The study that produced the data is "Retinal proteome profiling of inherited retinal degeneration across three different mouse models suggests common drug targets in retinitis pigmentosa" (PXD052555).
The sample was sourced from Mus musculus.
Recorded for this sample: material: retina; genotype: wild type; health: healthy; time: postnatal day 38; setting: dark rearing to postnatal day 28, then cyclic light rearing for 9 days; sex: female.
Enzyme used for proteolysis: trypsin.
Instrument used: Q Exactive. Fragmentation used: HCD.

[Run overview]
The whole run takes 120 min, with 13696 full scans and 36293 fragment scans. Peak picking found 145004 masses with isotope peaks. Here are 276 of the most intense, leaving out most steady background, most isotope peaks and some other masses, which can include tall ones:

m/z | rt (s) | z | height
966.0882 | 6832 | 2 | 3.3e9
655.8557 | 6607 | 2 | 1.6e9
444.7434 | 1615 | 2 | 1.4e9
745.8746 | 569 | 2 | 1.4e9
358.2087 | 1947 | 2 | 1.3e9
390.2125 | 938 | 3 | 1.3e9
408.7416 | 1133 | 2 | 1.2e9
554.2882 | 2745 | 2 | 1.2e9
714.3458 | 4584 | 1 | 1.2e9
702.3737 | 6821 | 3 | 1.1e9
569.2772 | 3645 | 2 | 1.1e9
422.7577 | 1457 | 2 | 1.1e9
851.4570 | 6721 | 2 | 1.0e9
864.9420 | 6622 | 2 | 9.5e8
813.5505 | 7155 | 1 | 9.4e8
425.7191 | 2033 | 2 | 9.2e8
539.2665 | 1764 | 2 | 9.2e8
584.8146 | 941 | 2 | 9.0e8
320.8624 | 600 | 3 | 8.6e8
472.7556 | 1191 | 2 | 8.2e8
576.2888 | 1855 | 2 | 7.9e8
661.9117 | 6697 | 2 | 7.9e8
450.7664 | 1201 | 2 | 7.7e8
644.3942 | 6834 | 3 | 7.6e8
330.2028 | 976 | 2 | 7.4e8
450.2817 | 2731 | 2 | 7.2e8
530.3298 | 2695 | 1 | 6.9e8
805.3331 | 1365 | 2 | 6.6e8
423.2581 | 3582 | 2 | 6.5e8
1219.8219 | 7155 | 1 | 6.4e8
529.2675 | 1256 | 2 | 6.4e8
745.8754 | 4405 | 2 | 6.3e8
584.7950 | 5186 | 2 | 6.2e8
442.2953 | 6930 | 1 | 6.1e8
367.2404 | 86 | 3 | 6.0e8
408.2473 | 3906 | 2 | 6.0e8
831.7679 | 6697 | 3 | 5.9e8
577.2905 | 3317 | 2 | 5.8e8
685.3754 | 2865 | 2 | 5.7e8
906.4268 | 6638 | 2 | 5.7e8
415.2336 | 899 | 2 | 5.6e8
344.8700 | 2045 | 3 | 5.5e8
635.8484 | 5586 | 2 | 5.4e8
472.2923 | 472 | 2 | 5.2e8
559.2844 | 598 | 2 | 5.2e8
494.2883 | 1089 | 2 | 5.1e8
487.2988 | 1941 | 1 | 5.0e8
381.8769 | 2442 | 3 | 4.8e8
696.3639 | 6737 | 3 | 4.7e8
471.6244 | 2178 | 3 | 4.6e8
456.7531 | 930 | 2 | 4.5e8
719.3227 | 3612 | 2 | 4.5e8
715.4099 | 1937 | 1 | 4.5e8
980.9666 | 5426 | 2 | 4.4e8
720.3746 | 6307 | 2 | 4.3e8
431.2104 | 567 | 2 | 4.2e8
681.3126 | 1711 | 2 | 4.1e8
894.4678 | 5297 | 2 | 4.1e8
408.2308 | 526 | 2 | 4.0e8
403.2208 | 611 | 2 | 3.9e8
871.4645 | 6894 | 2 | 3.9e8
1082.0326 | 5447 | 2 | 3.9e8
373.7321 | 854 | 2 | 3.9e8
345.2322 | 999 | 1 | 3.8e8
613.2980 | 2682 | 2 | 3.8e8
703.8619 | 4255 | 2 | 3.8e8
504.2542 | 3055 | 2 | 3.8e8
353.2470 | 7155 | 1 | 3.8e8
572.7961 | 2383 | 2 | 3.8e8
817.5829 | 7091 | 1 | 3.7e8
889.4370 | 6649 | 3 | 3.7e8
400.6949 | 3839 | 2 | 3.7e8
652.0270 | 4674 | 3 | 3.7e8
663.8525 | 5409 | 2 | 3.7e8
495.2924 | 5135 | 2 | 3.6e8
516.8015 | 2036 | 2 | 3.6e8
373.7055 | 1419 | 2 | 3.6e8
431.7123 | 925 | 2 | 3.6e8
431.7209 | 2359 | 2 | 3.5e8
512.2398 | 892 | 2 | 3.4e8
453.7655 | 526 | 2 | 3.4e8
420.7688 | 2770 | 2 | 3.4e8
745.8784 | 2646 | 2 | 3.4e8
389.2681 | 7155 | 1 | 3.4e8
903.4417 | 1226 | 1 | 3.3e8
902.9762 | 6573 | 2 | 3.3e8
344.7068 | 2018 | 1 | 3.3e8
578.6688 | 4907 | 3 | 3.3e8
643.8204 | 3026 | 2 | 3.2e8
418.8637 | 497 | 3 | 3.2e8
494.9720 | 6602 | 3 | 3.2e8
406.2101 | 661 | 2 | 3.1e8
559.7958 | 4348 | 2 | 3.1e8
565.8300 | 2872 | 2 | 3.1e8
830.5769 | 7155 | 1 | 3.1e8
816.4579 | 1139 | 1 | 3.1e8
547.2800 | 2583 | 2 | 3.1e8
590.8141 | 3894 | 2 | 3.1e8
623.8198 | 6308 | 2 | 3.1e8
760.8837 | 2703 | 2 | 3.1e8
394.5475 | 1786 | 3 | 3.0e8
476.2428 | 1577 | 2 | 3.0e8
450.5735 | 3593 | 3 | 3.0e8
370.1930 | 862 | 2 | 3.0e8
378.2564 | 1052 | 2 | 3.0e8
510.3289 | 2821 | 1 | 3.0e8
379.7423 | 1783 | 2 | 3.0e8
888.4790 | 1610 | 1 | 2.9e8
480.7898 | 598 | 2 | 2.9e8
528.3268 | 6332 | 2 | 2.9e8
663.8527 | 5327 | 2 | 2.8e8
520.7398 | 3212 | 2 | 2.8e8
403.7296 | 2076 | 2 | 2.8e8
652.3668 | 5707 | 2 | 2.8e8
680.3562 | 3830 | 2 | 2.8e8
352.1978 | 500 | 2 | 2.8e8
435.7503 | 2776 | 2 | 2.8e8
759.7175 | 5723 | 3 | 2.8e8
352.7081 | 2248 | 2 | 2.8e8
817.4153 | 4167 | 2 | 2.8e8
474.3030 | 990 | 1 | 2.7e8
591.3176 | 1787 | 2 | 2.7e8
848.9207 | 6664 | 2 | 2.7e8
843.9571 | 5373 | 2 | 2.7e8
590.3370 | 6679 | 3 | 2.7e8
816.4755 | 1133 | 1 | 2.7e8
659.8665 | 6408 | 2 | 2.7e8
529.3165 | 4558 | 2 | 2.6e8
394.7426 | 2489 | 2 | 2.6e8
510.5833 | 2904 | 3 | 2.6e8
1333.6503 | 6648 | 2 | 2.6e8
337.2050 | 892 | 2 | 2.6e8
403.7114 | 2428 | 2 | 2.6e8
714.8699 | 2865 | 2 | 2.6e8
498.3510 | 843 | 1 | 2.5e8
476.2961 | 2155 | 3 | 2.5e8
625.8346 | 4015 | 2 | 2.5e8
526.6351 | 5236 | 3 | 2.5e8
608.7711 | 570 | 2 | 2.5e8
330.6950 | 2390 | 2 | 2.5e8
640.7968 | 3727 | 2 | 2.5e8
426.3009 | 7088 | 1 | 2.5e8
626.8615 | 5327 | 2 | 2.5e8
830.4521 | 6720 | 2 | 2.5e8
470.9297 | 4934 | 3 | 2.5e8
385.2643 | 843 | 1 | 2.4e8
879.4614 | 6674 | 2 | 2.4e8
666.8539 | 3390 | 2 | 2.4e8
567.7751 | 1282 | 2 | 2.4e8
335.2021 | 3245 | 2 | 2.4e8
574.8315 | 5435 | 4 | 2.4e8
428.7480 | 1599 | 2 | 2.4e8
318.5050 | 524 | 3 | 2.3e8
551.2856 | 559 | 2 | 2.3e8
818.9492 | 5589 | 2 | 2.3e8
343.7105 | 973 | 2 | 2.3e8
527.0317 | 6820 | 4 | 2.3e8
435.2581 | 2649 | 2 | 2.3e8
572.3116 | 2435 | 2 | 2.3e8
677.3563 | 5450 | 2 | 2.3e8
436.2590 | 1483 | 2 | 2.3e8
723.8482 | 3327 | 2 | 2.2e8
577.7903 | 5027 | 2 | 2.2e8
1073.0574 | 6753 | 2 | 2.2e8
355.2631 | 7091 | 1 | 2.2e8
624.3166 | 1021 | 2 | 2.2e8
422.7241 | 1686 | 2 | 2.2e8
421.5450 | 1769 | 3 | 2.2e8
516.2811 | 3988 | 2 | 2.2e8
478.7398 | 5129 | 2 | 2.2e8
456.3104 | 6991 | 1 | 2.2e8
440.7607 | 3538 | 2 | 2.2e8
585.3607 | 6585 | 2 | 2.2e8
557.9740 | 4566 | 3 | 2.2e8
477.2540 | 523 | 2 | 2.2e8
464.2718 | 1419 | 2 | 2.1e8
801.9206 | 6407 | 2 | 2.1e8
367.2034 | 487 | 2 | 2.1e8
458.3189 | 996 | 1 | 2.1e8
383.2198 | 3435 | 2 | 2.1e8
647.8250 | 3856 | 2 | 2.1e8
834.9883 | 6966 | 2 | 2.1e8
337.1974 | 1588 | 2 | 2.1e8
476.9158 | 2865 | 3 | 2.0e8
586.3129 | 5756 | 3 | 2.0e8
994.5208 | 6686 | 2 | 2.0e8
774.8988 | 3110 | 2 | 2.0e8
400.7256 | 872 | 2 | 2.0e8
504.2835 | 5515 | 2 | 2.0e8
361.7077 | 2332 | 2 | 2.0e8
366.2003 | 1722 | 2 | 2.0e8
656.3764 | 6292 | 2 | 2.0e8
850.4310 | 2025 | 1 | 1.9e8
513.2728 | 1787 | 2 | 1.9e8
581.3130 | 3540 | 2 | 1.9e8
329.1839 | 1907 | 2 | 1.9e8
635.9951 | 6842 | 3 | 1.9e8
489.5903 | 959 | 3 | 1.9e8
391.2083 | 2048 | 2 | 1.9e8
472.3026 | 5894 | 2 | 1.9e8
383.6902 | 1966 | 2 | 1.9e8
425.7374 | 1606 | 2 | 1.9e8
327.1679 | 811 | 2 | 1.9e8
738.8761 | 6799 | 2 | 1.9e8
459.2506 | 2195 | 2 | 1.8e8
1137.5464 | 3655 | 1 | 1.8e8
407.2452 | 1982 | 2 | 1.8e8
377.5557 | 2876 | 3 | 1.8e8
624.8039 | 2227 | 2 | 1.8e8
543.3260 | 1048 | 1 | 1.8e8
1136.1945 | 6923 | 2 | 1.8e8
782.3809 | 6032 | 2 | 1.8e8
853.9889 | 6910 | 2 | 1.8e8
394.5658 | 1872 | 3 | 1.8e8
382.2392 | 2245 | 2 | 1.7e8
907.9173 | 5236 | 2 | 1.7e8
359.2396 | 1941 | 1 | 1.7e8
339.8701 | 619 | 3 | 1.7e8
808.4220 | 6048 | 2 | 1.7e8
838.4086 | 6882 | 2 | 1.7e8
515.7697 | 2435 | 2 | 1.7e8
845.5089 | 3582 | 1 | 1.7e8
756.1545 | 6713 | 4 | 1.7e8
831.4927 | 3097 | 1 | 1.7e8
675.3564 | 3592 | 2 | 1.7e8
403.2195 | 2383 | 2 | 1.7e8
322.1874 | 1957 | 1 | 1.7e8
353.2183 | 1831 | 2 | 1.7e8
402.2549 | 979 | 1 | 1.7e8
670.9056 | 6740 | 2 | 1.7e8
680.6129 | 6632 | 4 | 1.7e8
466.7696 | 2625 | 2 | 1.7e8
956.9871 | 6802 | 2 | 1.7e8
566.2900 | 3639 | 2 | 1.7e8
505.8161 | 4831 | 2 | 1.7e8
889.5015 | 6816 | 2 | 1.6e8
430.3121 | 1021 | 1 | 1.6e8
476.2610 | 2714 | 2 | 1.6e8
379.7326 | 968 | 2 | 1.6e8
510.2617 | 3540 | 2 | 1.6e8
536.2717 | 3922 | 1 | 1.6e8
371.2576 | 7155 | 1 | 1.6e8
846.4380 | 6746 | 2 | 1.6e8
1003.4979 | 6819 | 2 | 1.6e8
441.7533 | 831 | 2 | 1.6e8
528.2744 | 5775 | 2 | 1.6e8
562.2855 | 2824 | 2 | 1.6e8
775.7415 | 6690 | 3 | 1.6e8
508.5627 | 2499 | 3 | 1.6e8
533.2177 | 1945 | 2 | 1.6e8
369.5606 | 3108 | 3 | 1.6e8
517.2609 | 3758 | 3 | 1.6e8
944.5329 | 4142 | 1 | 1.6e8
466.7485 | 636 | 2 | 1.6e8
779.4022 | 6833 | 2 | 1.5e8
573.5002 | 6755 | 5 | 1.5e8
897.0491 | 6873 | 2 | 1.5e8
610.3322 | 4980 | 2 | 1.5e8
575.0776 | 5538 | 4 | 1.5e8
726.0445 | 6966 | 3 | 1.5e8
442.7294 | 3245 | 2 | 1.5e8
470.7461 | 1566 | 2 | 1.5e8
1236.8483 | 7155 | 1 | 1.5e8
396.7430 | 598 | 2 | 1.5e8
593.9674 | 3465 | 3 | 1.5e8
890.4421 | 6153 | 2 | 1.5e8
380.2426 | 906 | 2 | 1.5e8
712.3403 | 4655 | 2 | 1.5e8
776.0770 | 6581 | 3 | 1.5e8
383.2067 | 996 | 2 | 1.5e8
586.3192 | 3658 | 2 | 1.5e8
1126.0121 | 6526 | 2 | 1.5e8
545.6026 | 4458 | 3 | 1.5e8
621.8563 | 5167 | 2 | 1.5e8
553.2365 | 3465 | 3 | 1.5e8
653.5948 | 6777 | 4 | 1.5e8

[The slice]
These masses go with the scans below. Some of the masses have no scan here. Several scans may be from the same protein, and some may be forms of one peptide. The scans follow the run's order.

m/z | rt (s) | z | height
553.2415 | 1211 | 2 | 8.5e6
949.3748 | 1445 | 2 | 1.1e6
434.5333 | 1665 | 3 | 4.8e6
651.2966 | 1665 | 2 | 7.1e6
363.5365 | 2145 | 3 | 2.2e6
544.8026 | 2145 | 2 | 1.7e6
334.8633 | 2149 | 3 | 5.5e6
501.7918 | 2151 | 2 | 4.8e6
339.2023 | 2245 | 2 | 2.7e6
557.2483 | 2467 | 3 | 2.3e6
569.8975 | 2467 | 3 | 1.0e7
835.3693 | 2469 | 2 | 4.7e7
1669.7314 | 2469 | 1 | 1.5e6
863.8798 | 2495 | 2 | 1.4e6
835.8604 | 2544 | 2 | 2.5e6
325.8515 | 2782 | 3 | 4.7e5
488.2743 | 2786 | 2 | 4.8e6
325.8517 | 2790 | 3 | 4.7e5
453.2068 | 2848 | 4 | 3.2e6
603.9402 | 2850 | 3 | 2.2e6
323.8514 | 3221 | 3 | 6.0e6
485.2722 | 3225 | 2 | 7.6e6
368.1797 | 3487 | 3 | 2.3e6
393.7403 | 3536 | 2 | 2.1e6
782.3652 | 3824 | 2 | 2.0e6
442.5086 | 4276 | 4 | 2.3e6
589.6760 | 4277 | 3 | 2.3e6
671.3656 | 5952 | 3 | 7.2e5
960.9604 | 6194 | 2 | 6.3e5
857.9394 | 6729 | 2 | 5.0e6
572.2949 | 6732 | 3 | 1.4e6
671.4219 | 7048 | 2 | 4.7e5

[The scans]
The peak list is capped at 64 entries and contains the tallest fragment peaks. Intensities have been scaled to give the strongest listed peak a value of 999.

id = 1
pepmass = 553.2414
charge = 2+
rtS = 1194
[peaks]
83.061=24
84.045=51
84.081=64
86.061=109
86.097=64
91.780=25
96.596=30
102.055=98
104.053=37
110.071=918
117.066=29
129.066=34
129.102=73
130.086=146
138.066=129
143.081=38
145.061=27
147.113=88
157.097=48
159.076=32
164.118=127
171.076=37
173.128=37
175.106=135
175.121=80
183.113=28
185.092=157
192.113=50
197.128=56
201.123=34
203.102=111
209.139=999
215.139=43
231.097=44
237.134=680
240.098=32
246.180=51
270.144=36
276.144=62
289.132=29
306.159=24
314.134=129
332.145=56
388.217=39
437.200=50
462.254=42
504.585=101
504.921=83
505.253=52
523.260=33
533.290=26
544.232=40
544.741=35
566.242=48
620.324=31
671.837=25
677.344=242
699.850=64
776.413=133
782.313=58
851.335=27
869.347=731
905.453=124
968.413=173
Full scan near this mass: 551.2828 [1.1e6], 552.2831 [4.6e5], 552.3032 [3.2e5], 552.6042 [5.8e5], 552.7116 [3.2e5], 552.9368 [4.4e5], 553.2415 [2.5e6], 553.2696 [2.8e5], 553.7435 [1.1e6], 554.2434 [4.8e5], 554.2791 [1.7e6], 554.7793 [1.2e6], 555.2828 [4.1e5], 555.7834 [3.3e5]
Peptide call: HVSSEEMMR
Confidence: 0.99
Protein: Transcription elongation factor A protein-like 3 (Tceal3, Q8R0A5) (or a close relative)
Peak labels: 175.121 = y1 | 306.159 = y2 | 437.200 = y3 | 566.242 = y4 | 782.313 = y6 | 869.347 = y7 | 968.413 = y8 | 237.134 = b2 | 289.132 = y2-NH3 | 851.335 = y7-H2O | 209.139 = a2 | 544.232 = precursor-H2O^2 | 84.045 = imm. E-H2O | 102.055 = imm. E | 104.053 = imm. M | 110.071 = imm. H

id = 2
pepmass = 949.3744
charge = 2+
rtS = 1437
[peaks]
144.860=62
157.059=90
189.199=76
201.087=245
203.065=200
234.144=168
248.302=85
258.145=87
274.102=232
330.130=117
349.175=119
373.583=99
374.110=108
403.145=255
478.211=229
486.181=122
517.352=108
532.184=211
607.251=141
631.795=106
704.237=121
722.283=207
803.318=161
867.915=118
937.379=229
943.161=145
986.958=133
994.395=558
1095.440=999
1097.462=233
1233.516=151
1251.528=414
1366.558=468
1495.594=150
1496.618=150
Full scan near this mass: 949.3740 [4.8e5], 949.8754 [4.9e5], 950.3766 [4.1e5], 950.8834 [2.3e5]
Peptide call: SDAEEDGVTGSQDEEDSK
Confidence: 0.99
Protein: Calnexin (Canx, P35564)
Peak labels: 234.144 = y2 | 349.175 = y3 | 478.211 = y4 | 607.251 = y5 | 722.283 = y6 | 937.379 = y8 | 994.395 = y9 | 1095.440 = y10 | 1251.528 = y12 | 1366.558 = y13 | 1495.594 = y14 | 203.065 = b2 | 274.102 = b3 | 403.145 = b4 | 532.184 = b5 | 704.237 = b7 | 1233.516 = y12-H2O | 201.087 = internal-AE | 258.145 = internal-GVT | 330.130 = internal-AEE

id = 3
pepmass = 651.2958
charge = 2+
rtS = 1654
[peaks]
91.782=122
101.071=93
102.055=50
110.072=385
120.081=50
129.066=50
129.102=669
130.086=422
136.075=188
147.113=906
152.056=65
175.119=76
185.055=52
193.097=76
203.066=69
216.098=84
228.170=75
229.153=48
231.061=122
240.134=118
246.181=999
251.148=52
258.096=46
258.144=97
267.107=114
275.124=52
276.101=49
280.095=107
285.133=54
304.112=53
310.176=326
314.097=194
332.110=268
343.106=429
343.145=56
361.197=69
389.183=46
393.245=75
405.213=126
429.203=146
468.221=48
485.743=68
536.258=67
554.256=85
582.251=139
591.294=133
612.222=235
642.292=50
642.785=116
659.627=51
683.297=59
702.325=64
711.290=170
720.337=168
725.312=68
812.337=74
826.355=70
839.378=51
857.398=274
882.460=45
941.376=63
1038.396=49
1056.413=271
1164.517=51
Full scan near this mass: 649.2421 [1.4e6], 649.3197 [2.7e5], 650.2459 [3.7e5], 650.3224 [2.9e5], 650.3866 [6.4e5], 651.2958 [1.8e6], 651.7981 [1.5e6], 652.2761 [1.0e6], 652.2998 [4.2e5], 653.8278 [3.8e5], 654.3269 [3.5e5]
Peptide call: DDTLHETEDVK
Confidence: 0.99
Protein: Cytochrome b-c1 complex subunit 7 (Uqcrb, Q9D855)
Peak labels: 147.113 = y1 | 246.181 = y2 | 591.294 = y5 | 720.337 = y6 | 857.398 = y7 | 429.203 = y7^2 | 485.743 = y8^2 | 231.061 = b2 | 332.110 = b3 | 582.251 = b5 | 711.290 = b6 | 812.337 = b7 | 941.376 = b8 | 1056.413 = b9 | 129.102 = y1-H2O | 130.086 = y1-NH3 | 228.170 = y2-H2O | 229.153 = y2-NH3 | 702.325 = y6-H2O | 839.378 = y7-H2O | 314.097 = b3-H2O | 1038.396 = b9-H2O | 203.066 = a2 | 304.112 = a3 | 554.256 = a5 | 683.297 = a6 | 642.292 = precursor-H2O^2 | 642.785 = precursor-NH3^2 | 251.148 = internal-LH | 267.107 = internal-HE | 102.055 = imm. E | 110.072 = imm. H

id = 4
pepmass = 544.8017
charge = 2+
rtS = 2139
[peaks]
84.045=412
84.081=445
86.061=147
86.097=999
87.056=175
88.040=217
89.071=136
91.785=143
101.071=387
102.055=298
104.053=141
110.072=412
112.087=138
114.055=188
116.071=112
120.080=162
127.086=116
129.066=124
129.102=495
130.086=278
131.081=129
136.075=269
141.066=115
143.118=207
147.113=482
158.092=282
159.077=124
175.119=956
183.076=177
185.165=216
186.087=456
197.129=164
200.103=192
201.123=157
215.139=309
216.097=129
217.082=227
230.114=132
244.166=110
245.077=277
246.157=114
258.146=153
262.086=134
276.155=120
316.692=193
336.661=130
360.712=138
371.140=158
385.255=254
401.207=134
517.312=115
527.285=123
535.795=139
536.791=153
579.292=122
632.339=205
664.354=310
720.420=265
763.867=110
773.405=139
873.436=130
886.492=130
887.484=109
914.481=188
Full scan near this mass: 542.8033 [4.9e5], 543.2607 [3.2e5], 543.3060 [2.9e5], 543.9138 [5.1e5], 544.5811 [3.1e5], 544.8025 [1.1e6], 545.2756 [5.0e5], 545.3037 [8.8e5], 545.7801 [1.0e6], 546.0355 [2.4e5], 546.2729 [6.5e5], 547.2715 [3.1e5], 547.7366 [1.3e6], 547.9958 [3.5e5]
Peptide call: ANLGSRFPAR
Confidence: 0.90
Protein: Heparin binding growth factor (Hdgf, A0AA74KSY4)
Peak labels: 175.119 = y1 | 246.157 = y2 | 186.087 = b2 | 914.481 = b9 | 773.405 = y7-NH3 | 886.492 = y8-NH3 | 158.092 = a2 | 535.795 = precursor-H2O^2 | 258.146 = internal-LGS | 86.097 = imm. L/I | 87.056 = imm. N | 112.087 = imm. R-NH3 | 120.080 = imm. F

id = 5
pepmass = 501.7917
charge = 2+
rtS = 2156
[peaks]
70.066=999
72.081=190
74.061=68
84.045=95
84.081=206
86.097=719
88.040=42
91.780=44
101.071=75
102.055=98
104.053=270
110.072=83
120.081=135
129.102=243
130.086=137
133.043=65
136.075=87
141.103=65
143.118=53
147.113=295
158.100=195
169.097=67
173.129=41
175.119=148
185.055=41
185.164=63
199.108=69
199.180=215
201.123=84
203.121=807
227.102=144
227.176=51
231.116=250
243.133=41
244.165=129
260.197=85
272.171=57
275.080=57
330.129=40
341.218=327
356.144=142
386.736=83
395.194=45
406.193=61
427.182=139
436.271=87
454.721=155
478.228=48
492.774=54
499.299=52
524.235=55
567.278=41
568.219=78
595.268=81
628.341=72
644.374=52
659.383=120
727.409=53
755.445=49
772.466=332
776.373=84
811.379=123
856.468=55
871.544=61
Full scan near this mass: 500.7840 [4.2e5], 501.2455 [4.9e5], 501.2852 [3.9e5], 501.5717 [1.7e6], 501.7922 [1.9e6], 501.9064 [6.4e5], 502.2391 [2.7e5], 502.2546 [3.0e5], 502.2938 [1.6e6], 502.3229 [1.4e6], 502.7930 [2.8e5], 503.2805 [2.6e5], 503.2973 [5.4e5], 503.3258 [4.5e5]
Peptide call: MVINRLEK
Confidence: 0.98
Protein: T-complex protein 1 subunit theta (Cct8, P42932)
Peak labels: 147.113 = y1 | 659.383 = y5 | 772.466 = y6 | 386.736 = y6^2 | 436.271 = y7^2 | 231.116 = b2 | 856.468 = b7 | 129.102 = y1-H2O | 130.086 = y1-NH3 | 755.445 = y6-NH3 | 203.121 = a2 | 72.081 = imm. V | 84.045 = imm. E-H2O | 84.081 = imm. K-NH3 | 86.097 = imm. L/I | 102.055 = imm. E | 104.053 = imm. M

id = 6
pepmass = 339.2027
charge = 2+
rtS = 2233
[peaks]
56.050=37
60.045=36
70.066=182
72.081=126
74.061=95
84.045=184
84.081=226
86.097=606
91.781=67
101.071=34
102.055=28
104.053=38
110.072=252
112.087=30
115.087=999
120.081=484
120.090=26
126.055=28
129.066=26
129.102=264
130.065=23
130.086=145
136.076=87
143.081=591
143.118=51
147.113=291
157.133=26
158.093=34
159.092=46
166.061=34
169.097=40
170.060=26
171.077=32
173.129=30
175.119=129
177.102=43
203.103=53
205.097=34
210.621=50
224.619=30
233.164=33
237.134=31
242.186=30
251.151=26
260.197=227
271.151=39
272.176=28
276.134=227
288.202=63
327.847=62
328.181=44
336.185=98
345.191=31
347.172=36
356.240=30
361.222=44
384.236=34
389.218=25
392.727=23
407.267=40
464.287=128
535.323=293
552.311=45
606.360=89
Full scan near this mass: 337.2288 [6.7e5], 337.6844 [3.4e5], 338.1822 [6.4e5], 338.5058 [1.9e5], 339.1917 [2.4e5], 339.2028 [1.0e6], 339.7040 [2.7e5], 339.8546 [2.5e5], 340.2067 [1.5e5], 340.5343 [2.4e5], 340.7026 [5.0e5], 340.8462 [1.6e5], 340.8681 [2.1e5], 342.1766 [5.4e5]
Peptide call: AAAFVAK
Confidence: 0.95
Protein: ATP-dependent RNA helicase DHX58 (Dhx58, Q99J87)
Peak labels: 147.113 = y1 | 464.287 = y4 | 535.323 = y5 | 606.360 = y6 | 143.081 = b2 | 129.102 = y1-H2O | 130.086 = y1-NH3 | 115.087 = a2 | 389.218 = internal-AAFV | 72.081 = imm. V | 84.081 = imm. K-NH3 | 120.081 = imm. F

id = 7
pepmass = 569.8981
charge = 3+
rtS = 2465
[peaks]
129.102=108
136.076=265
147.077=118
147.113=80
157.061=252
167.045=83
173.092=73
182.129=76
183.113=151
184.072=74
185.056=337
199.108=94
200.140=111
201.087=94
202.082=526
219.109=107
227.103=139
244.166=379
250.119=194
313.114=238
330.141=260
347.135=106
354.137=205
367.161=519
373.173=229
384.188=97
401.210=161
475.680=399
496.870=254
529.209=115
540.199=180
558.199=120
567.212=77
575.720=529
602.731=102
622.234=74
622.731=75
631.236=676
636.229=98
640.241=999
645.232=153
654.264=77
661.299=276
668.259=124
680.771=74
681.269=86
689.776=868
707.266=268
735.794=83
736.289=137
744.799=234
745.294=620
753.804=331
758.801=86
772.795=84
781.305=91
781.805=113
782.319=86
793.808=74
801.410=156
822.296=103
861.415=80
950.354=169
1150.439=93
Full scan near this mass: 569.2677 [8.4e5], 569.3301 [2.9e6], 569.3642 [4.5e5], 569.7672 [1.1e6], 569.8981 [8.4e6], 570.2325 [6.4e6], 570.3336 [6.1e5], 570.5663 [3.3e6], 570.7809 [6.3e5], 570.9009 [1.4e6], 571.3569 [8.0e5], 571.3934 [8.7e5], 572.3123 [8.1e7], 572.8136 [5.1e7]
Peptide call: no reliable match

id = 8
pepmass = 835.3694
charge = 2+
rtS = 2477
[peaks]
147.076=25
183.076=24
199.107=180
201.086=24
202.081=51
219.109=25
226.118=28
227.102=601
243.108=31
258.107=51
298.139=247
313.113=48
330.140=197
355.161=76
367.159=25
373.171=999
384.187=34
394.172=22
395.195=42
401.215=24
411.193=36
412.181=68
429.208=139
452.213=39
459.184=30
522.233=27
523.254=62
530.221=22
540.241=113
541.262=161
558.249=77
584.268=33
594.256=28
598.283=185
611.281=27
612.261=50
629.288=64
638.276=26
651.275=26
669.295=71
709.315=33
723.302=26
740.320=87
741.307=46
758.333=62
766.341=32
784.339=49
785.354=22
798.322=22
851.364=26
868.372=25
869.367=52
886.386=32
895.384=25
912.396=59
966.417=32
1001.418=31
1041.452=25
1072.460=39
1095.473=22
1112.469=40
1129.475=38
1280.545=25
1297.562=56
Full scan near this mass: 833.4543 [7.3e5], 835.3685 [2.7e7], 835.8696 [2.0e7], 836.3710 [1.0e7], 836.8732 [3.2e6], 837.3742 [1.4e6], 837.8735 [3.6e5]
Peptide call: SNQVEAEGADAGPAPEAG
Confidence: 0.99
Protein: Peripherin-2 (Prph2, P15499)
Peak labels: 147.076 = y2 | 373.171 = y4 | 541.262 = y6 | 598.283 = y7 | 784.339 = y9 | 912.396 = y11 | 1041.452 = y12 | 1112.469 = y13 | 202.081 = b2 | 330.140 = b3 | 429.208 = b4 | 558.249 = b5 | 629.288 = b6 | 758.333 = b7 | 886.386 = b9 | 1001.418 = b10 | 1072.460 = b11 | 1129.475 = b12 | 1297.562 = b14 | 258.107 = y3-H2O | 355.161 = y4-H2O | 523.254 = y6-H2O | 766.341 = y9-H2O | 313.113 = b3-NH3 | 411.193 = b4-H2O | 412.181 = b4-NH3 | 540.241 = b5-H2O | 611.281 = b6-H2O | 612.261 = b6-NH3 | 740.320 = b7-H2O | 741.307 = b7-NH3 | 798.322 = b8-NH3 | 868.372 = b9-H2O | 869.367 = b9-NH3 | 1280.545 = b14-NH3 | 401.215 = a4 | 183.076 = internal-EA-H2O | 199.107 = internal-PE-CO | 201.086 = internal-EA | 226.118 = internal-AGP | 227.102 = internal-PE | 243.108 = internal-NQ | 298.139 = internal-APE

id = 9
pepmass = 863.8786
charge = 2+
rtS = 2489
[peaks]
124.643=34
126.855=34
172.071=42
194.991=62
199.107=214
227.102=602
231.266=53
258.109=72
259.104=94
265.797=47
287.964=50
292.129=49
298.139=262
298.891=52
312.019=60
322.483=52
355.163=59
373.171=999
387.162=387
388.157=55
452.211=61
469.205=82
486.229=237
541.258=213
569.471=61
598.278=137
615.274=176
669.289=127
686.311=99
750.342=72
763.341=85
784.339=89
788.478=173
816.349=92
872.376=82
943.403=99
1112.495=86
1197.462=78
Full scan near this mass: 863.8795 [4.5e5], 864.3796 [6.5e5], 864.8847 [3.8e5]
Relative to scan 8, the neutral mass is about 57.02 Da heavier. The peaks in common include that scan's y4, y6, y7 and y9. Moved by the same mass: that scan's b2 to 259.104, b3 to 387.162, b4 to 486.229, b5 to 615.274, b6 to 686.311.
Peptide call: [+57.0215]-SNQVEAEGADAGPAPEAG
Confidence: 0.70
Alternatives: something else (prob. 0.30)
Protein: Peripherin-2 (Prph2, P15499), if the peptide is right
Peak labels: 373.171 = y4 | 541.258 = y6 | 598.278 = y7 | 784.339 = y9 | 1112.495 = y13 | 259.104 = b2 | 387.162 = b3 | 486.229 = b4 | 615.274 = b5 | 686.311 = b6 | 872.376 = b8 | 943.403 = b9 | 258.109 = y3-H2O | 355.163 = y4-H2O | 469.205 = b4-NH3 | 669.289 = b6-NH3 | 199.107 = internal-PE-CO | 227.102 = internal-PE | 298.139 = internal-APE

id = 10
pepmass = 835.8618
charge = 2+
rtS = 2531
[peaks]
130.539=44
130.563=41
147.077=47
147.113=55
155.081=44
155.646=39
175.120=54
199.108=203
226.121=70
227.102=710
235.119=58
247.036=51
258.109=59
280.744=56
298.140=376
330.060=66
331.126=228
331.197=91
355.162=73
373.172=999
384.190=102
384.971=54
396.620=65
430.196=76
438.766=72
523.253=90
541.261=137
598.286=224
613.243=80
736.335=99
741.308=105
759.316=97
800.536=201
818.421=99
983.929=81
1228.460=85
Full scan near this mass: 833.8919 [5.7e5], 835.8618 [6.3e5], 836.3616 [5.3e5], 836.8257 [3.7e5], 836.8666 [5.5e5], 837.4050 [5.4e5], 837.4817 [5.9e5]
Against scan 8, the neutral mass is about 0.98 Da heavier. Shared peaks include scan 8's y2, y4, y6 and y7. Moved by the same mass: scan 8's b3 to 331.126, b4 to 430.196, b7 to 759.316.
Peptide call: SN[+0.9840]QVEAEGADAGPAPEAG
Confidence: 0.80
Alternatives: SNQ[+0.9840]VEAEGADAGPAPEAG (prob. 0.10)
Protein: Peripherin-2 (Prph2, P15499)
Peak labels (first sequence): 147.077 = y2 | 373.172 = y4 | 541.261 = y6 | 598.286 = y7 | 331.126 = b3 | 430.196 = b4 | 759.316 = b7 | 258.109 = y3-H2O | 355.162 = y4-H2O | 523.253 = y6-H2O | 613.243 = b6-NH3 | 741.308 = b7-H2O | 155.081 = internal-GP | 199.108 = internal-PE-CO | 226.121 = internal-AGP | 227.102 = internal-PE | 298.140 = internal-APE

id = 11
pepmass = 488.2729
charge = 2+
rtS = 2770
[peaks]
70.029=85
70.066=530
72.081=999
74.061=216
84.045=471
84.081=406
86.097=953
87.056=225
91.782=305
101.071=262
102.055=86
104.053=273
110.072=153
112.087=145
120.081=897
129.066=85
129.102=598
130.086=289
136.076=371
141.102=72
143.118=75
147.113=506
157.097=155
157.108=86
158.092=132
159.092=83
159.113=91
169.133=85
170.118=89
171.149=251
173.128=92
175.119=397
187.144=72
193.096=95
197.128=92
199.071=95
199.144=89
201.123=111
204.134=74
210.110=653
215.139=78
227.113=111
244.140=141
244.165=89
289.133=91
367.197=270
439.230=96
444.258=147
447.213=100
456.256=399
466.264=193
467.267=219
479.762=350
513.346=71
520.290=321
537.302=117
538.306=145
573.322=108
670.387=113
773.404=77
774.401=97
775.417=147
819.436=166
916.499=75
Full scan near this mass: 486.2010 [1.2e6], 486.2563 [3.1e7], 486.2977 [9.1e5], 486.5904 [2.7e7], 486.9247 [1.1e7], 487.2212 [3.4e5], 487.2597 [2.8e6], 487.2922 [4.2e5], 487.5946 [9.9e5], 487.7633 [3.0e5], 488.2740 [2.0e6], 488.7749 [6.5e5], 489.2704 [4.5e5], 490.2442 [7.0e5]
Peptide call: RALDLTMR
Confidence: 0.98
Protein: Cytochrome b-c1 complex subunit 7 (Uqcrb, Q9D855)
Peak labels: 175.119 = y1 | 520.290 = y4 | 819.436 = y7 | 456.256 = b4 | 670.387 = b6 | 157.108 = y1-H2O | 158.092 = y1-NH3 | 289.133 = y2-NH3 | 439.230 = b4-NH3 | 479.762 = precursor-NH3^2 | 74.061 = imm. T | 86.097 = imm. L/I | 104.053 = imm. M | 112.087 = imm. R-NH3

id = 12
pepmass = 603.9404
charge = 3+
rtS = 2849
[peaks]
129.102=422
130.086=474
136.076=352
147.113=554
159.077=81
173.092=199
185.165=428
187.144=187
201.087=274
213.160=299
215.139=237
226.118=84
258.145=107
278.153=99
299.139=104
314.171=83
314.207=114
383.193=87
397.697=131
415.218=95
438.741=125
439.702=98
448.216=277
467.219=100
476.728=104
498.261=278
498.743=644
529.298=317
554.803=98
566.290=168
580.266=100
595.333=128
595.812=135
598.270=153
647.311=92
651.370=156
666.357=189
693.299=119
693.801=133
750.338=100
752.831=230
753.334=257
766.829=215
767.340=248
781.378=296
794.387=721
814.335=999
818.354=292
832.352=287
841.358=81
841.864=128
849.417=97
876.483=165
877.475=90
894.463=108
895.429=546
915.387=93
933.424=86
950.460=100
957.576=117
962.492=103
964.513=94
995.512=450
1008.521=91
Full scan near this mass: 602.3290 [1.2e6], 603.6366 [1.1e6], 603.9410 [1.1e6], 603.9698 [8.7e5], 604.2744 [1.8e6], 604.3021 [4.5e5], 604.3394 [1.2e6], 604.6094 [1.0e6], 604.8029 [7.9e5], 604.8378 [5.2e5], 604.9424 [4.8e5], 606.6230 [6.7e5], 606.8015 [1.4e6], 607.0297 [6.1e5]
Peptide call: YYRDTDTPGRC[+57.0215]FMK
Confidence: 0.90
Protein: Peripherin-2 (Prph2, P15499)
Peak labels: 147.113 = y1 | 278.153 = y2 | 895.429 = y7 | 448.216 = y7^2 | 498.743 = y8^2 | 598.270 = b4 | 814.335 = b6 | 915.387 = b7 | 693.299 = b11^2 | 766.829 = b12^2 | 832.352 = b13^2 | 129.102 = y1-H2O | 130.086 = y1-NH3 | 439.702 = y7-NH3^2 | 299.139 = a2 | 136.076 = imm. Y | 693.801 = b11^2 isotope

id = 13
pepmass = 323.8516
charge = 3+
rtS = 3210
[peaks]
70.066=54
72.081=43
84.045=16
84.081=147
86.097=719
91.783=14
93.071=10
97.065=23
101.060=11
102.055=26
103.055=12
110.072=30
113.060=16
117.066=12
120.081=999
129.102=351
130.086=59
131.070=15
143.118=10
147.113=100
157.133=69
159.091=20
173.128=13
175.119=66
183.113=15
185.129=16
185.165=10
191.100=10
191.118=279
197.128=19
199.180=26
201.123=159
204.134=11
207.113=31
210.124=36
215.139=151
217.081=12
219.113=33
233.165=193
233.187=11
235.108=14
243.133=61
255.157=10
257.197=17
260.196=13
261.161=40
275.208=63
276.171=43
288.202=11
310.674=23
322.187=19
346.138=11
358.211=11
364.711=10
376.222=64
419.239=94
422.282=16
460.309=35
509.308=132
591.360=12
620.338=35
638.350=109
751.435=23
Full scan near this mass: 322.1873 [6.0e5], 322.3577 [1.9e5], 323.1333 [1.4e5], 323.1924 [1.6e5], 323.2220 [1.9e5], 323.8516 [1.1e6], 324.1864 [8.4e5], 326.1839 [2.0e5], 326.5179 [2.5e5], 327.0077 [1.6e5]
Peptide call: AFLESFKK
Confidence: 0.99
Protein: Peripherin-2 (Prph2, P15499)
Peak labels: 147.113 = y1 | 275.208 = y2 | 509.308 = y4 | 255.157 = y4^2 | 638.350 = y5 | 751.435 = y6 | 376.222 = y6^2 | 219.113 = b2 | 129.102 = y1-H2O | 130.086 = y1-NH3 | 257.197 = y2-H2O | 620.338 = y5-H2O | 310.674 = y5-H2O^2 | 191.118 = a2 | 207.113 = internal-SF-CO | 215.139 = internal-LE-CO | 217.081 = internal-ES | 233.165 = internal-FL-CO | 235.108 = internal-SF | 243.133 = internal-LE | 261.161 = internal-FL | 276.171 = internal-FK | 84.045 = imm. E-H2O | 84.081 = imm. K-NH3 | 86.097 = imm. L/I | 102.055 = imm. E | 120.081 = imm. F

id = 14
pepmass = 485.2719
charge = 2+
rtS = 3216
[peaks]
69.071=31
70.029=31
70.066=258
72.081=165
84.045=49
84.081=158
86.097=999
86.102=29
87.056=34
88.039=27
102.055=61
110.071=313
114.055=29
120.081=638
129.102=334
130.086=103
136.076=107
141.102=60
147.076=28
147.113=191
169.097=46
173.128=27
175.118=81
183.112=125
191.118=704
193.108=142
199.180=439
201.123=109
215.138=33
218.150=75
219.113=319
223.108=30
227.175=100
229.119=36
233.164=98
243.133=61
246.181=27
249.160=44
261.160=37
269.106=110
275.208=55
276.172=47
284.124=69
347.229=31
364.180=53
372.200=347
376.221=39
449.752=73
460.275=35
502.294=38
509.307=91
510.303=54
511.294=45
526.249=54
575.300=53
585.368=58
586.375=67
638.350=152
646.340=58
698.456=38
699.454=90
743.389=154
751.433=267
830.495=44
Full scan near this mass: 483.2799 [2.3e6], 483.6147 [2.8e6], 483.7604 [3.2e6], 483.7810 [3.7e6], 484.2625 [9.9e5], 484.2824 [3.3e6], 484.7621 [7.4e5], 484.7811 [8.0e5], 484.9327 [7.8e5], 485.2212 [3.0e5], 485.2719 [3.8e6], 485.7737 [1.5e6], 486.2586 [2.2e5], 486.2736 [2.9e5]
Same neutral mass as scan 13, in a different charge state and at about the same time. Recurring here: scan 13's b2, y1, y2, y4, y5, y6 and y6^2.
Peptide call: AFLESFKK
Confidence: 0.99
Protein: Peripherin-2 (Prph2, P15499)
Peak labels: 147.113 = y1 | 275.208 = y2 | 509.307 = y4 | 638.350 = y5 | 751.433 = y6 | 376.221 = y6^2 | 449.752 = y7^2 | 219.113 = b2 | 129.102 = y1-H2O | 130.086 = y1-NH3 | 191.118 = a2 | 215.138 = internal-LE-CO | 233.164 = internal-FL-CO | 243.133 = internal-LE | 261.160 = internal-FL | 276.172 = internal-FK | 84.045 = imm. E-H2O | 84.081 = imm. K-NH3 | 86.097 = imm. L/I | 102.055 = imm. E | 120.081 = imm. F

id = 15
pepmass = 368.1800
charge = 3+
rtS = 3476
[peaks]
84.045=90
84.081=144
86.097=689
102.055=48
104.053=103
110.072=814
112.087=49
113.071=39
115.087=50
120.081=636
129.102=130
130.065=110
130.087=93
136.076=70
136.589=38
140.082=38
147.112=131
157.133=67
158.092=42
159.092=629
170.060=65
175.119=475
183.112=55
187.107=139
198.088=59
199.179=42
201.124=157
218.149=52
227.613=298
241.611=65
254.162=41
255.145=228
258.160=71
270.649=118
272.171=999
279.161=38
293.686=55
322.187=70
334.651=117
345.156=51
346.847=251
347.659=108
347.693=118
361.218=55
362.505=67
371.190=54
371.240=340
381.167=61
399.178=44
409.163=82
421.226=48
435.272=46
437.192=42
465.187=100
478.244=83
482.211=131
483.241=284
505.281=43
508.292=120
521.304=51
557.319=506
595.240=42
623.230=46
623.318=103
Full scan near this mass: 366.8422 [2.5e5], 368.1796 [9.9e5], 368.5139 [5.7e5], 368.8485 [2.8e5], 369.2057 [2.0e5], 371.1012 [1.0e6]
Peptide call: M[+15.9949]GGFHWVPR
Confidence: 0.99
Protein: Transcription elongation factor A protein-like 3 (Tceal3, Q8R0A5) (or a close relative)
Peak labels: 175.119 = y1 | 272.171 = y2 | 136.589 = y2^2 | 371.240 = y3 | 557.319 = y4 | 279.161 = y4^2 | 347.693 = y5^2 | 421.226 = y6^2 | 478.244 = y8^2 | 158.092 = y1-NH3 | 254.162 = y2-H2O | 255.145 = y2-NH3 | 270.649 = y4-NH3^2 | 198.088 = b3-CH4SO | 345.156 = b4-CH4SO | 482.211 = b5-CH4SO | 346.847 = precursor-CH4SO^3 | 362.505 = precursor-NH3^3 | 399.178 = internal-GGFH | 104.053 = imm. M | 110.072 = imm. H | 112.087 = imm. R-NH3 | 120.081 = imm. F | 159.092 = imm. W

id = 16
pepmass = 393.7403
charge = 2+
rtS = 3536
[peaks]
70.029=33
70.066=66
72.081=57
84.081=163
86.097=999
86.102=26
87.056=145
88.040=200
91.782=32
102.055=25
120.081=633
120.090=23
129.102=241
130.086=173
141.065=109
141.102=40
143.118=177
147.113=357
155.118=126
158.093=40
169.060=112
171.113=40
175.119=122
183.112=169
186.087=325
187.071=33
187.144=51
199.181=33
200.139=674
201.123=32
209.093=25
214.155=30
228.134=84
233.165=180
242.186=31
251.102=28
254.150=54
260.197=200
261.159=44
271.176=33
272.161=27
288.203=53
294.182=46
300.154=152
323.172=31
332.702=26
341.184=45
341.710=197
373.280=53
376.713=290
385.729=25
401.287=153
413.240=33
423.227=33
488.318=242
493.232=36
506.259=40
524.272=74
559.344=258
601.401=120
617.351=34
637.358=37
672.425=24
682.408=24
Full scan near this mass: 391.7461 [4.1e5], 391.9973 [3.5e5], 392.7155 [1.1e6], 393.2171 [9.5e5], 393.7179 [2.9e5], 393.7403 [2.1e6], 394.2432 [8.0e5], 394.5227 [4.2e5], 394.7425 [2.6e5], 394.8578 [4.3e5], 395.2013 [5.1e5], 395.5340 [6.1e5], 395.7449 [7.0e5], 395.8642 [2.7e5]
Peptide call: NLGEILK
Confidence: 0.95
Protein: 2-iminobutanoate/2-iminopropanoate deaminase (Rida, P52760) (or a close relative)
Peak labels: 147.113 = y1 | 260.197 = y2 | 373.280 = y3 | 559.344 = y5 | 672.425 = y6 | 228.134 = b2 | 129.102 = y1-H2O | 130.086 = y1-NH3 | 242.186 = y2-H2O | 87.056 = a1 | 200.139 = a2 | 300.154 = internal-LGE | 413.240 = internal-LGEI | 84.081 = imm. K-NH3 | 86.097 = imm. L/I | 102.055 = imm. E

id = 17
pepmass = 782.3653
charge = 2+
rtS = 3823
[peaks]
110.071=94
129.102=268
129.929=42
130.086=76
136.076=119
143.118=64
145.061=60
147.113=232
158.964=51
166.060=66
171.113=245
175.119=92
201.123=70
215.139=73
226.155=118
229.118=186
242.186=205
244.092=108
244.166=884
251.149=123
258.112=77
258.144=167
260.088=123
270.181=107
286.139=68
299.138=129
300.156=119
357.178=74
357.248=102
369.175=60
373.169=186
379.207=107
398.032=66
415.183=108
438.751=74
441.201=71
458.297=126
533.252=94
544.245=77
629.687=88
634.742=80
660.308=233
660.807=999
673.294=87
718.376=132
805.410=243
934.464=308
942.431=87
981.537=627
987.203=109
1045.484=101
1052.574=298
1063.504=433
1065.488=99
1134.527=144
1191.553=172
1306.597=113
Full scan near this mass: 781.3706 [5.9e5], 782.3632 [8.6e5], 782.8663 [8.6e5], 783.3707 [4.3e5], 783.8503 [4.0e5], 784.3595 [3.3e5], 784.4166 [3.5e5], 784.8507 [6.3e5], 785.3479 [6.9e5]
Peptide call: LGSDGAEESMETLPK
Confidence: 0.99
Protein: Nucleolar RNA helicase 2 (Ddx21, Q9JIK5)
Peak labels: 147.113 = y1 | 244.166 = y2 | 357.248 = y3 | 458.297 = y4 | 718.376 = y6 | 805.410 = y7 | 934.464 = y8 | 1063.504 = y9 | 1134.527 = y10 | 1191.553 = y11 | 1306.597 = y12 | 171.113 = b2 | 258.144 = b3 | 373.169 = b4 | 129.102 = y1-H2O | 130.086 = y1-NH3 | 226.155 = y2-H2O | 1045.484 = y9-H2O | 143.118 = a2 | 244.092 = internal-DGA | 260.088 = internal-GSD

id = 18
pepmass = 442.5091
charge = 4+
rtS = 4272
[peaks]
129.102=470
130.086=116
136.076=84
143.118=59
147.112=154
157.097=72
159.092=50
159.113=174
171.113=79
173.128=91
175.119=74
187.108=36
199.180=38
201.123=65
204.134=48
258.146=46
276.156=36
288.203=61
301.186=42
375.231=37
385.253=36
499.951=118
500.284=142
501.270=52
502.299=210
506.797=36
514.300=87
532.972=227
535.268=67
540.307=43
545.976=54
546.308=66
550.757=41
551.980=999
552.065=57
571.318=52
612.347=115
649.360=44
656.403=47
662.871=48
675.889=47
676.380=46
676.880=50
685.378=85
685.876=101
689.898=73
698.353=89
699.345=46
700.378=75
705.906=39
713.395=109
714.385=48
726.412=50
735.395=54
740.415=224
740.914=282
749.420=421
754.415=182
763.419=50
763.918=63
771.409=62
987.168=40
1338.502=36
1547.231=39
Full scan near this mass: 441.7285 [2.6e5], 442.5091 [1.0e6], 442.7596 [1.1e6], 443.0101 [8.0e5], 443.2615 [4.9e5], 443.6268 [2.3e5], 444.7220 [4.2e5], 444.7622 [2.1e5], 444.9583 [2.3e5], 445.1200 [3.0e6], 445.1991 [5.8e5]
Peptide call: LGVSIREELLRPQEK
Confidence: 0.99
Protein: Na(+)/H(+) exchange regulatory cofactor NHE-RF1 (Nherf1, P70441)
Peak labels: 147.112 = y1 | 276.156 = y2 | 501.270 = y4 | 506.797 = y8^2 | 571.318 = y9^2 | 649.360 = y10^2 | 705.906 = y11^2 | 749.420 = y12^2 | 499.951 = y12^3 | 532.972 = y13^3 | 551.980 = y14^3 | 171.113 = b2 | 129.102 = y1-H2O | 130.086 = y1-NH3 | 258.146 = y2-H2O | 740.415 = y12-H2O^2 | 740.914 = y12-NH3^2 | 143.118 = a2 | 157.097 = internal-GV | 159.113 = internal-VS-CO | 173.128 = internal-SI-CO | 187.108 = internal-VS | 201.123 = internal-SI | 500.284 = y12^3 isotope

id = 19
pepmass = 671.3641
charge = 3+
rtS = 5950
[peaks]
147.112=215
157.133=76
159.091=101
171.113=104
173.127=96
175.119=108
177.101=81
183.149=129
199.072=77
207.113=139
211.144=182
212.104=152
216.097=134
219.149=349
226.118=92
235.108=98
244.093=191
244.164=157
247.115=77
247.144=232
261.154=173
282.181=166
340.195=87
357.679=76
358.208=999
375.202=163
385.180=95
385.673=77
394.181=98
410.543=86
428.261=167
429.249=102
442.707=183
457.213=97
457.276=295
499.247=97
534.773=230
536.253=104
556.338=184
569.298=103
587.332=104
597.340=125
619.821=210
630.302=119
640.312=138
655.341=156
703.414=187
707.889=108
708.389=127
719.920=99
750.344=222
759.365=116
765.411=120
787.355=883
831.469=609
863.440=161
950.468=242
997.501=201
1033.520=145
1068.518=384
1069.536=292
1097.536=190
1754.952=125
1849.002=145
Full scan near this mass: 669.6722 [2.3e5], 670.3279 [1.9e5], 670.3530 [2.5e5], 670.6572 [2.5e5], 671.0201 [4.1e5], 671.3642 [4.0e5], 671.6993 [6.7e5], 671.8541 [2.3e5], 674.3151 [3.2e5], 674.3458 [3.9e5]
Peptide call: RSPESTEPLALGAFVVPNK
Confidence: 0.99
Protein: Nuclease EXOG, mitochondrial (Exog, Q8C163)
Peak labels: 147.112 = y1 | 261.154 = y2 | 358.208 = y3 | 457.276 = y4 | 556.338 = y5 | 703.414 = y6 | 831.469 = y8 | 787.355 = b7 | 394.181 = b7^2 | 442.707 = b8^2 | 997.501 = b9 | 499.247 = b9^2 | 1068.518 = b10 | 534.773 = b10^2 | 619.821 = b12^2 | 655.341 = b13^2 | 340.195 = y3-H2O | 640.312 = b6-H2O | 385.180 = b7-H2O^2 | 385.673 = b7-NH3^2 | 759.365 = a7 | 171.113 = internal-LG | 183.149 = internal-PL-CO | 211.144 = internal-PL | 212.104 = internal-PN | 219.149 = internal-FV-CO | 247.144 = internal-FV | 282.181 = internal-PLA | 375.202 = internal-GAFV

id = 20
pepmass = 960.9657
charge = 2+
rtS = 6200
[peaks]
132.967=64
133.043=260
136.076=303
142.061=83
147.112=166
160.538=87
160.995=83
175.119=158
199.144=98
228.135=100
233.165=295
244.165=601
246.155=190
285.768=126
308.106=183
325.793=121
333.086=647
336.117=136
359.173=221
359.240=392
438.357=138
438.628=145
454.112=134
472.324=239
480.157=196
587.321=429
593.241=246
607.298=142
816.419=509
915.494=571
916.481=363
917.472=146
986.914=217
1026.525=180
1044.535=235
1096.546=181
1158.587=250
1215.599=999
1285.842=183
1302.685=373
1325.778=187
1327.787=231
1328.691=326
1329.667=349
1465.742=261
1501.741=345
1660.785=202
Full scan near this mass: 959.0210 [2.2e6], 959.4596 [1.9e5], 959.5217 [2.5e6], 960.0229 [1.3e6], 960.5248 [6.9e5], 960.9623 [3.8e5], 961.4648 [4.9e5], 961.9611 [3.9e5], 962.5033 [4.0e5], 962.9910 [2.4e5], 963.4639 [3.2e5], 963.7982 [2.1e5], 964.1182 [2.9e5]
Peptide call: IFC[+57.0215]GDLGNEVNDDILAR
Confidence: 0.90
Protein: RNA-binding protein 42 (Rbm42, Q91V81)
Peak labels: 175.119 = y1 | 246.155 = y2 | 359.240 = y3 | 472.324 = y4 | 816.419 = y7 | 915.494 = y8 | 1044.535 = y9 | 1158.587 = y10 | 1215.599 = y11 | 1328.691 = y12 | 1660.785 = y15 | 593.241 = b5 | 1026.525 = y9-H2O | 233.165 = a2 | 333.086 = internal-C[+57.0215]GD | 480.157 = internal-FC[+57.0215]GD | 133.043 = imm. C(cam)

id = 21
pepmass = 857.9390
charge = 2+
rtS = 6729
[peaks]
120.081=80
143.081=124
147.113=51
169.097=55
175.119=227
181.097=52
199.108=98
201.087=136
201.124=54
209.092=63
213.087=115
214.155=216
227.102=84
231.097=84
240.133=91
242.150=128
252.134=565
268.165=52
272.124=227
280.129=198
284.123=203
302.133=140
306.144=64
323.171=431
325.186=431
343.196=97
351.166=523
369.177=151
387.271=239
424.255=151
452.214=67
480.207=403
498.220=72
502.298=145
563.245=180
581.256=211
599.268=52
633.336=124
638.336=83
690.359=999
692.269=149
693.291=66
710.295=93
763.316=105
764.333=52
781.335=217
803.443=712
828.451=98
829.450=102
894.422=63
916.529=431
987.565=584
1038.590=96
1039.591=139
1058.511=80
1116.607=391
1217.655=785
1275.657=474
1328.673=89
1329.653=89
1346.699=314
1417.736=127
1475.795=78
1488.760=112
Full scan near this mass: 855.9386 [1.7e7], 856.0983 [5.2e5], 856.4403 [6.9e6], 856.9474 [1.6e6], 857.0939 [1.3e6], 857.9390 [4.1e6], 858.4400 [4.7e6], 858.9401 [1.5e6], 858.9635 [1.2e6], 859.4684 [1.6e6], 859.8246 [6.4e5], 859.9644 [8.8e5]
Peptide call: EPAAETEALLGMDLVR
Confidence: 0.99
Protein: Secernin-1 (Scrn1, Q9CZC8)
Peak labels: 175.119 = y1 | 387.271 = y3 | 502.298 = y4 | 633.336 = y5 | 690.359 = y6 | 803.443 = y7 | 916.529 = y8 | 987.565 = y9 | 1116.607 = y10 | 1217.655 = y11 | 1346.699 = y12 | 1417.736 = y13 | 1488.760 = y14 | 227.102 = b2 | 369.177 = b4 | 498.220 = b5 | 599.268 = b6 | 209.092 = b2-H2O | 280.129 = b3-H2O | 351.166 = b4-H2O | 480.207 = b5-H2O | 581.256 = b6-H2O | 710.295 = b7-H2O | 781.335 = b8-H2O | 894.422 = b9-H2O | 199.108 = a2 | 143.081 = internal-AA | 169.097 = internal-PA | 201.087 = internal-AE | 213.087 = internal-ET-H2O | 231.097 = internal-ET | 240.133 = internal-PAA | 272.124 = internal-AAE | 284.123 = internal-AET-H2O | 302.133 = internal-AET

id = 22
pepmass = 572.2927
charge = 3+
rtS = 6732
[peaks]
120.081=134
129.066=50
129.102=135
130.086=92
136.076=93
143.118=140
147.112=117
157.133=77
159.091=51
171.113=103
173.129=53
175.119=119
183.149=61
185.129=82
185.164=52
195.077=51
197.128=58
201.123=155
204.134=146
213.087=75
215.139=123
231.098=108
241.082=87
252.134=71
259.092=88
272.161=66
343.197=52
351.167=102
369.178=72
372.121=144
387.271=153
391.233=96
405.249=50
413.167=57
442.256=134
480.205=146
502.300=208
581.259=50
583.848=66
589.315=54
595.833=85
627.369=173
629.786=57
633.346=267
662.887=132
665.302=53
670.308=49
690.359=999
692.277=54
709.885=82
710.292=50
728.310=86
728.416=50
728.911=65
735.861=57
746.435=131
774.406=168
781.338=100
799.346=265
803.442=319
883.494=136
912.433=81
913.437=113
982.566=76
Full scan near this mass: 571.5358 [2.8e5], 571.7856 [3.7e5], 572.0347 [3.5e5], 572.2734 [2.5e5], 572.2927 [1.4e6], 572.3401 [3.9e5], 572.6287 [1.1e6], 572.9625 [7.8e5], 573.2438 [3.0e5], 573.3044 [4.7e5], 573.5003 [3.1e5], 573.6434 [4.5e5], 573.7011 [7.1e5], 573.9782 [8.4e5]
The same neutral mass as scan 21, in a different charge state and at about the same time. Recurring here: scan 21's b4, y1, y3, y4, y5, y6 and y7.
Peptide call: EPAAETEALLGMDLVR
Confidence: 0.99
Protein: Secernin-1 (Scrn1, Q9CZC8)
Peak labels: 175.119 = y1 | 387.271 = y3 | 502.300 = y4 | 633.346 = y5 | 690.359 = y6 | 803.442 = y7 | 369.178 = b4 | 728.310 = b7 | 799.346 = b8 | 912.433 = b9 | 351.167 = b4-H2O | 480.205 = b5-H2O | 581.259 = b6-H2O | 710.292 = b7-H2O | 781.338 = b8-H2O | 143.118 = internal-LG-CO | 157.133 = internal-AL-CO | 171.113 = internal-LG | 185.129 = internal-AL | 213.087 = internal-ET-H2O | 231.098 = internal-ET

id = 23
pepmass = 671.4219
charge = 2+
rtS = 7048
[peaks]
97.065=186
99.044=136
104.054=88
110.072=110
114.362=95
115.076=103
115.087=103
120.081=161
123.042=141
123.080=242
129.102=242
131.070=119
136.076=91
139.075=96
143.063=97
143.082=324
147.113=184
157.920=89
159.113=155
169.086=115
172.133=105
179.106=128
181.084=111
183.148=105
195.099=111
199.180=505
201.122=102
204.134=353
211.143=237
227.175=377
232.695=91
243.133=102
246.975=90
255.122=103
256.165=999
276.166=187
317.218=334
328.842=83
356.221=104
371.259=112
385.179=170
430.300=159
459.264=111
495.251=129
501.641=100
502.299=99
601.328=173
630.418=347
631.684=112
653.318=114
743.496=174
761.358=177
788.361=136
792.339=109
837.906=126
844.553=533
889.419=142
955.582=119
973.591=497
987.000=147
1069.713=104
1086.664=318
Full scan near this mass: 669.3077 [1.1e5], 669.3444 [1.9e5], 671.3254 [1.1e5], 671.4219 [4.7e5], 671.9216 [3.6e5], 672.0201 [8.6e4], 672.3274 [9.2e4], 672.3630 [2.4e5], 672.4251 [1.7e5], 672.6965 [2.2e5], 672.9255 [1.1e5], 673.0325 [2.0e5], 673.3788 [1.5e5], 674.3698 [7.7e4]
Peptide call: AALLETLSLLLGK
Confidence: 0.99
Protein: Stalled ribosome sensor GCN1 (Gcn1, E9PVA8)
Peak labels: 147.113 = y1 | 204.134 = y2 | 317.218 = y3 | 430.300 = y4 | 630.418 = y6 | 743.496 = y7 | 844.553 = y8 | 973.591 = y9 | 143.082 = b2 | 256.165 = b3 | 129.102 = y1-H2O | 955.582 = y9-H2O | 115.087 = a2

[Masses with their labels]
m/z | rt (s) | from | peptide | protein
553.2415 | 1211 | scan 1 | HVSSEEMMR | Tceal3 (or a close relative)
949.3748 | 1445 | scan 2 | SDAEEDGVTGSQDEEDSK | Canx
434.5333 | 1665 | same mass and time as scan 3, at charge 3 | DDTLHETEDVK | Uqcrb
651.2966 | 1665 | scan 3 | DDTLHETEDVK | Uqcrb
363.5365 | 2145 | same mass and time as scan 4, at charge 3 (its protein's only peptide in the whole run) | ANLGSRFPAR | Hdgf (rests on one peptide)
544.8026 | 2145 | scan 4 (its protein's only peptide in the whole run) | ANLGSRFPAR | Hdgf (rests on one peptide)
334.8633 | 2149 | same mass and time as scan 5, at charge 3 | MVINRLEK | Cct8
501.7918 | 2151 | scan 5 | MVINRLEK | Cct8
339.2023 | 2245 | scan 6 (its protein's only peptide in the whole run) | AAAFVAK | Dhx58 (rests on one peptide)
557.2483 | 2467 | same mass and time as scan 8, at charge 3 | SNQVEAEGADAGPAPEAG | Prph2
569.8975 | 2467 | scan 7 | no label | -
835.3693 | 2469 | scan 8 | SNQVEAEGADAGPAPEAG | Prph2
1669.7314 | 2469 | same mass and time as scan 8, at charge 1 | SNQVEAEGADAGPAPEAG | Prph2
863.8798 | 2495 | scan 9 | [+57.0215]-SNQVEAEGADAGPAPEAG (uncertain) | Prph2, if the peptide is right
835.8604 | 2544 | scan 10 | SN[+0.9840]QVEAEGADAGPAPEAG (site uncertain) | Prph2
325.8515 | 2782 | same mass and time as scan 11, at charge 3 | RALDLTMR | Uqcrb
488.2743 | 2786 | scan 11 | RALDLTMR | Uqcrb
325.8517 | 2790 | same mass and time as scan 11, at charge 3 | RALDLTMR | Uqcrb
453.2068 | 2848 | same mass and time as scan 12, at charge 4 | YYRDTDTPGRC[+57.0215]FMK | Prph2
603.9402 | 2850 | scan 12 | YYRDTDTPGRC[+57.0215]FMK | Prph2
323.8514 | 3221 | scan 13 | AFLESFKK | Prph2
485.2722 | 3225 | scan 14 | AFLESFKK | Prph2
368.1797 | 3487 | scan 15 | M[+15.9949]GGFHWVPR | Tceal3 (or a close relative)
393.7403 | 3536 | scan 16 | NLGEILK | Rida (or a close relative)
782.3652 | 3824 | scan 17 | LGSDGAEESMETLPK | Ddx21
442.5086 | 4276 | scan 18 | LGVSIREELLRPQEK | Nherf1
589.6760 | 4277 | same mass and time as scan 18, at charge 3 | LGVSIREELLRPQEK | Nherf1
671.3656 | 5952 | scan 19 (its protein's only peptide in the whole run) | RSPESTEPLALGAFVVPNK | Exog (rests on one peptide)
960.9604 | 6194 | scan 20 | IFC[+57.0215]GDLGNEVNDDILAR | Rbm42
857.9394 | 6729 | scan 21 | EPAAETEALLGMDLVR | Scrn1
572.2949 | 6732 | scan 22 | EPAAETEALLGMDLVR | Scrn1
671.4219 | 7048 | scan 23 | AALLETLSLLLGK | Gcn1

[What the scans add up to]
- Scans 1 and 15: 2 peptides of Transcription elongation factor A protein-like 3 (Tceal3, Q8R0A5). These scans cover residues 132-140 and 158-166 of its 200 residues. Each could also come from a close relative.
- Scans 3 and 11: 2 peptides of Cytochrome b-c1 complex subunit 7 (Uqcrb, Q9D855). These scans cover residues 35-45 and 65-72 of its 111 residues.
- Scans 8, 10, 12, 13 and 14: 3 peptides of Peripherin-2 (Prph2, P15499). These scans cover residues 140-153, 318-325 and 329-346 of its 346 residues. Scan 9 may belong here too.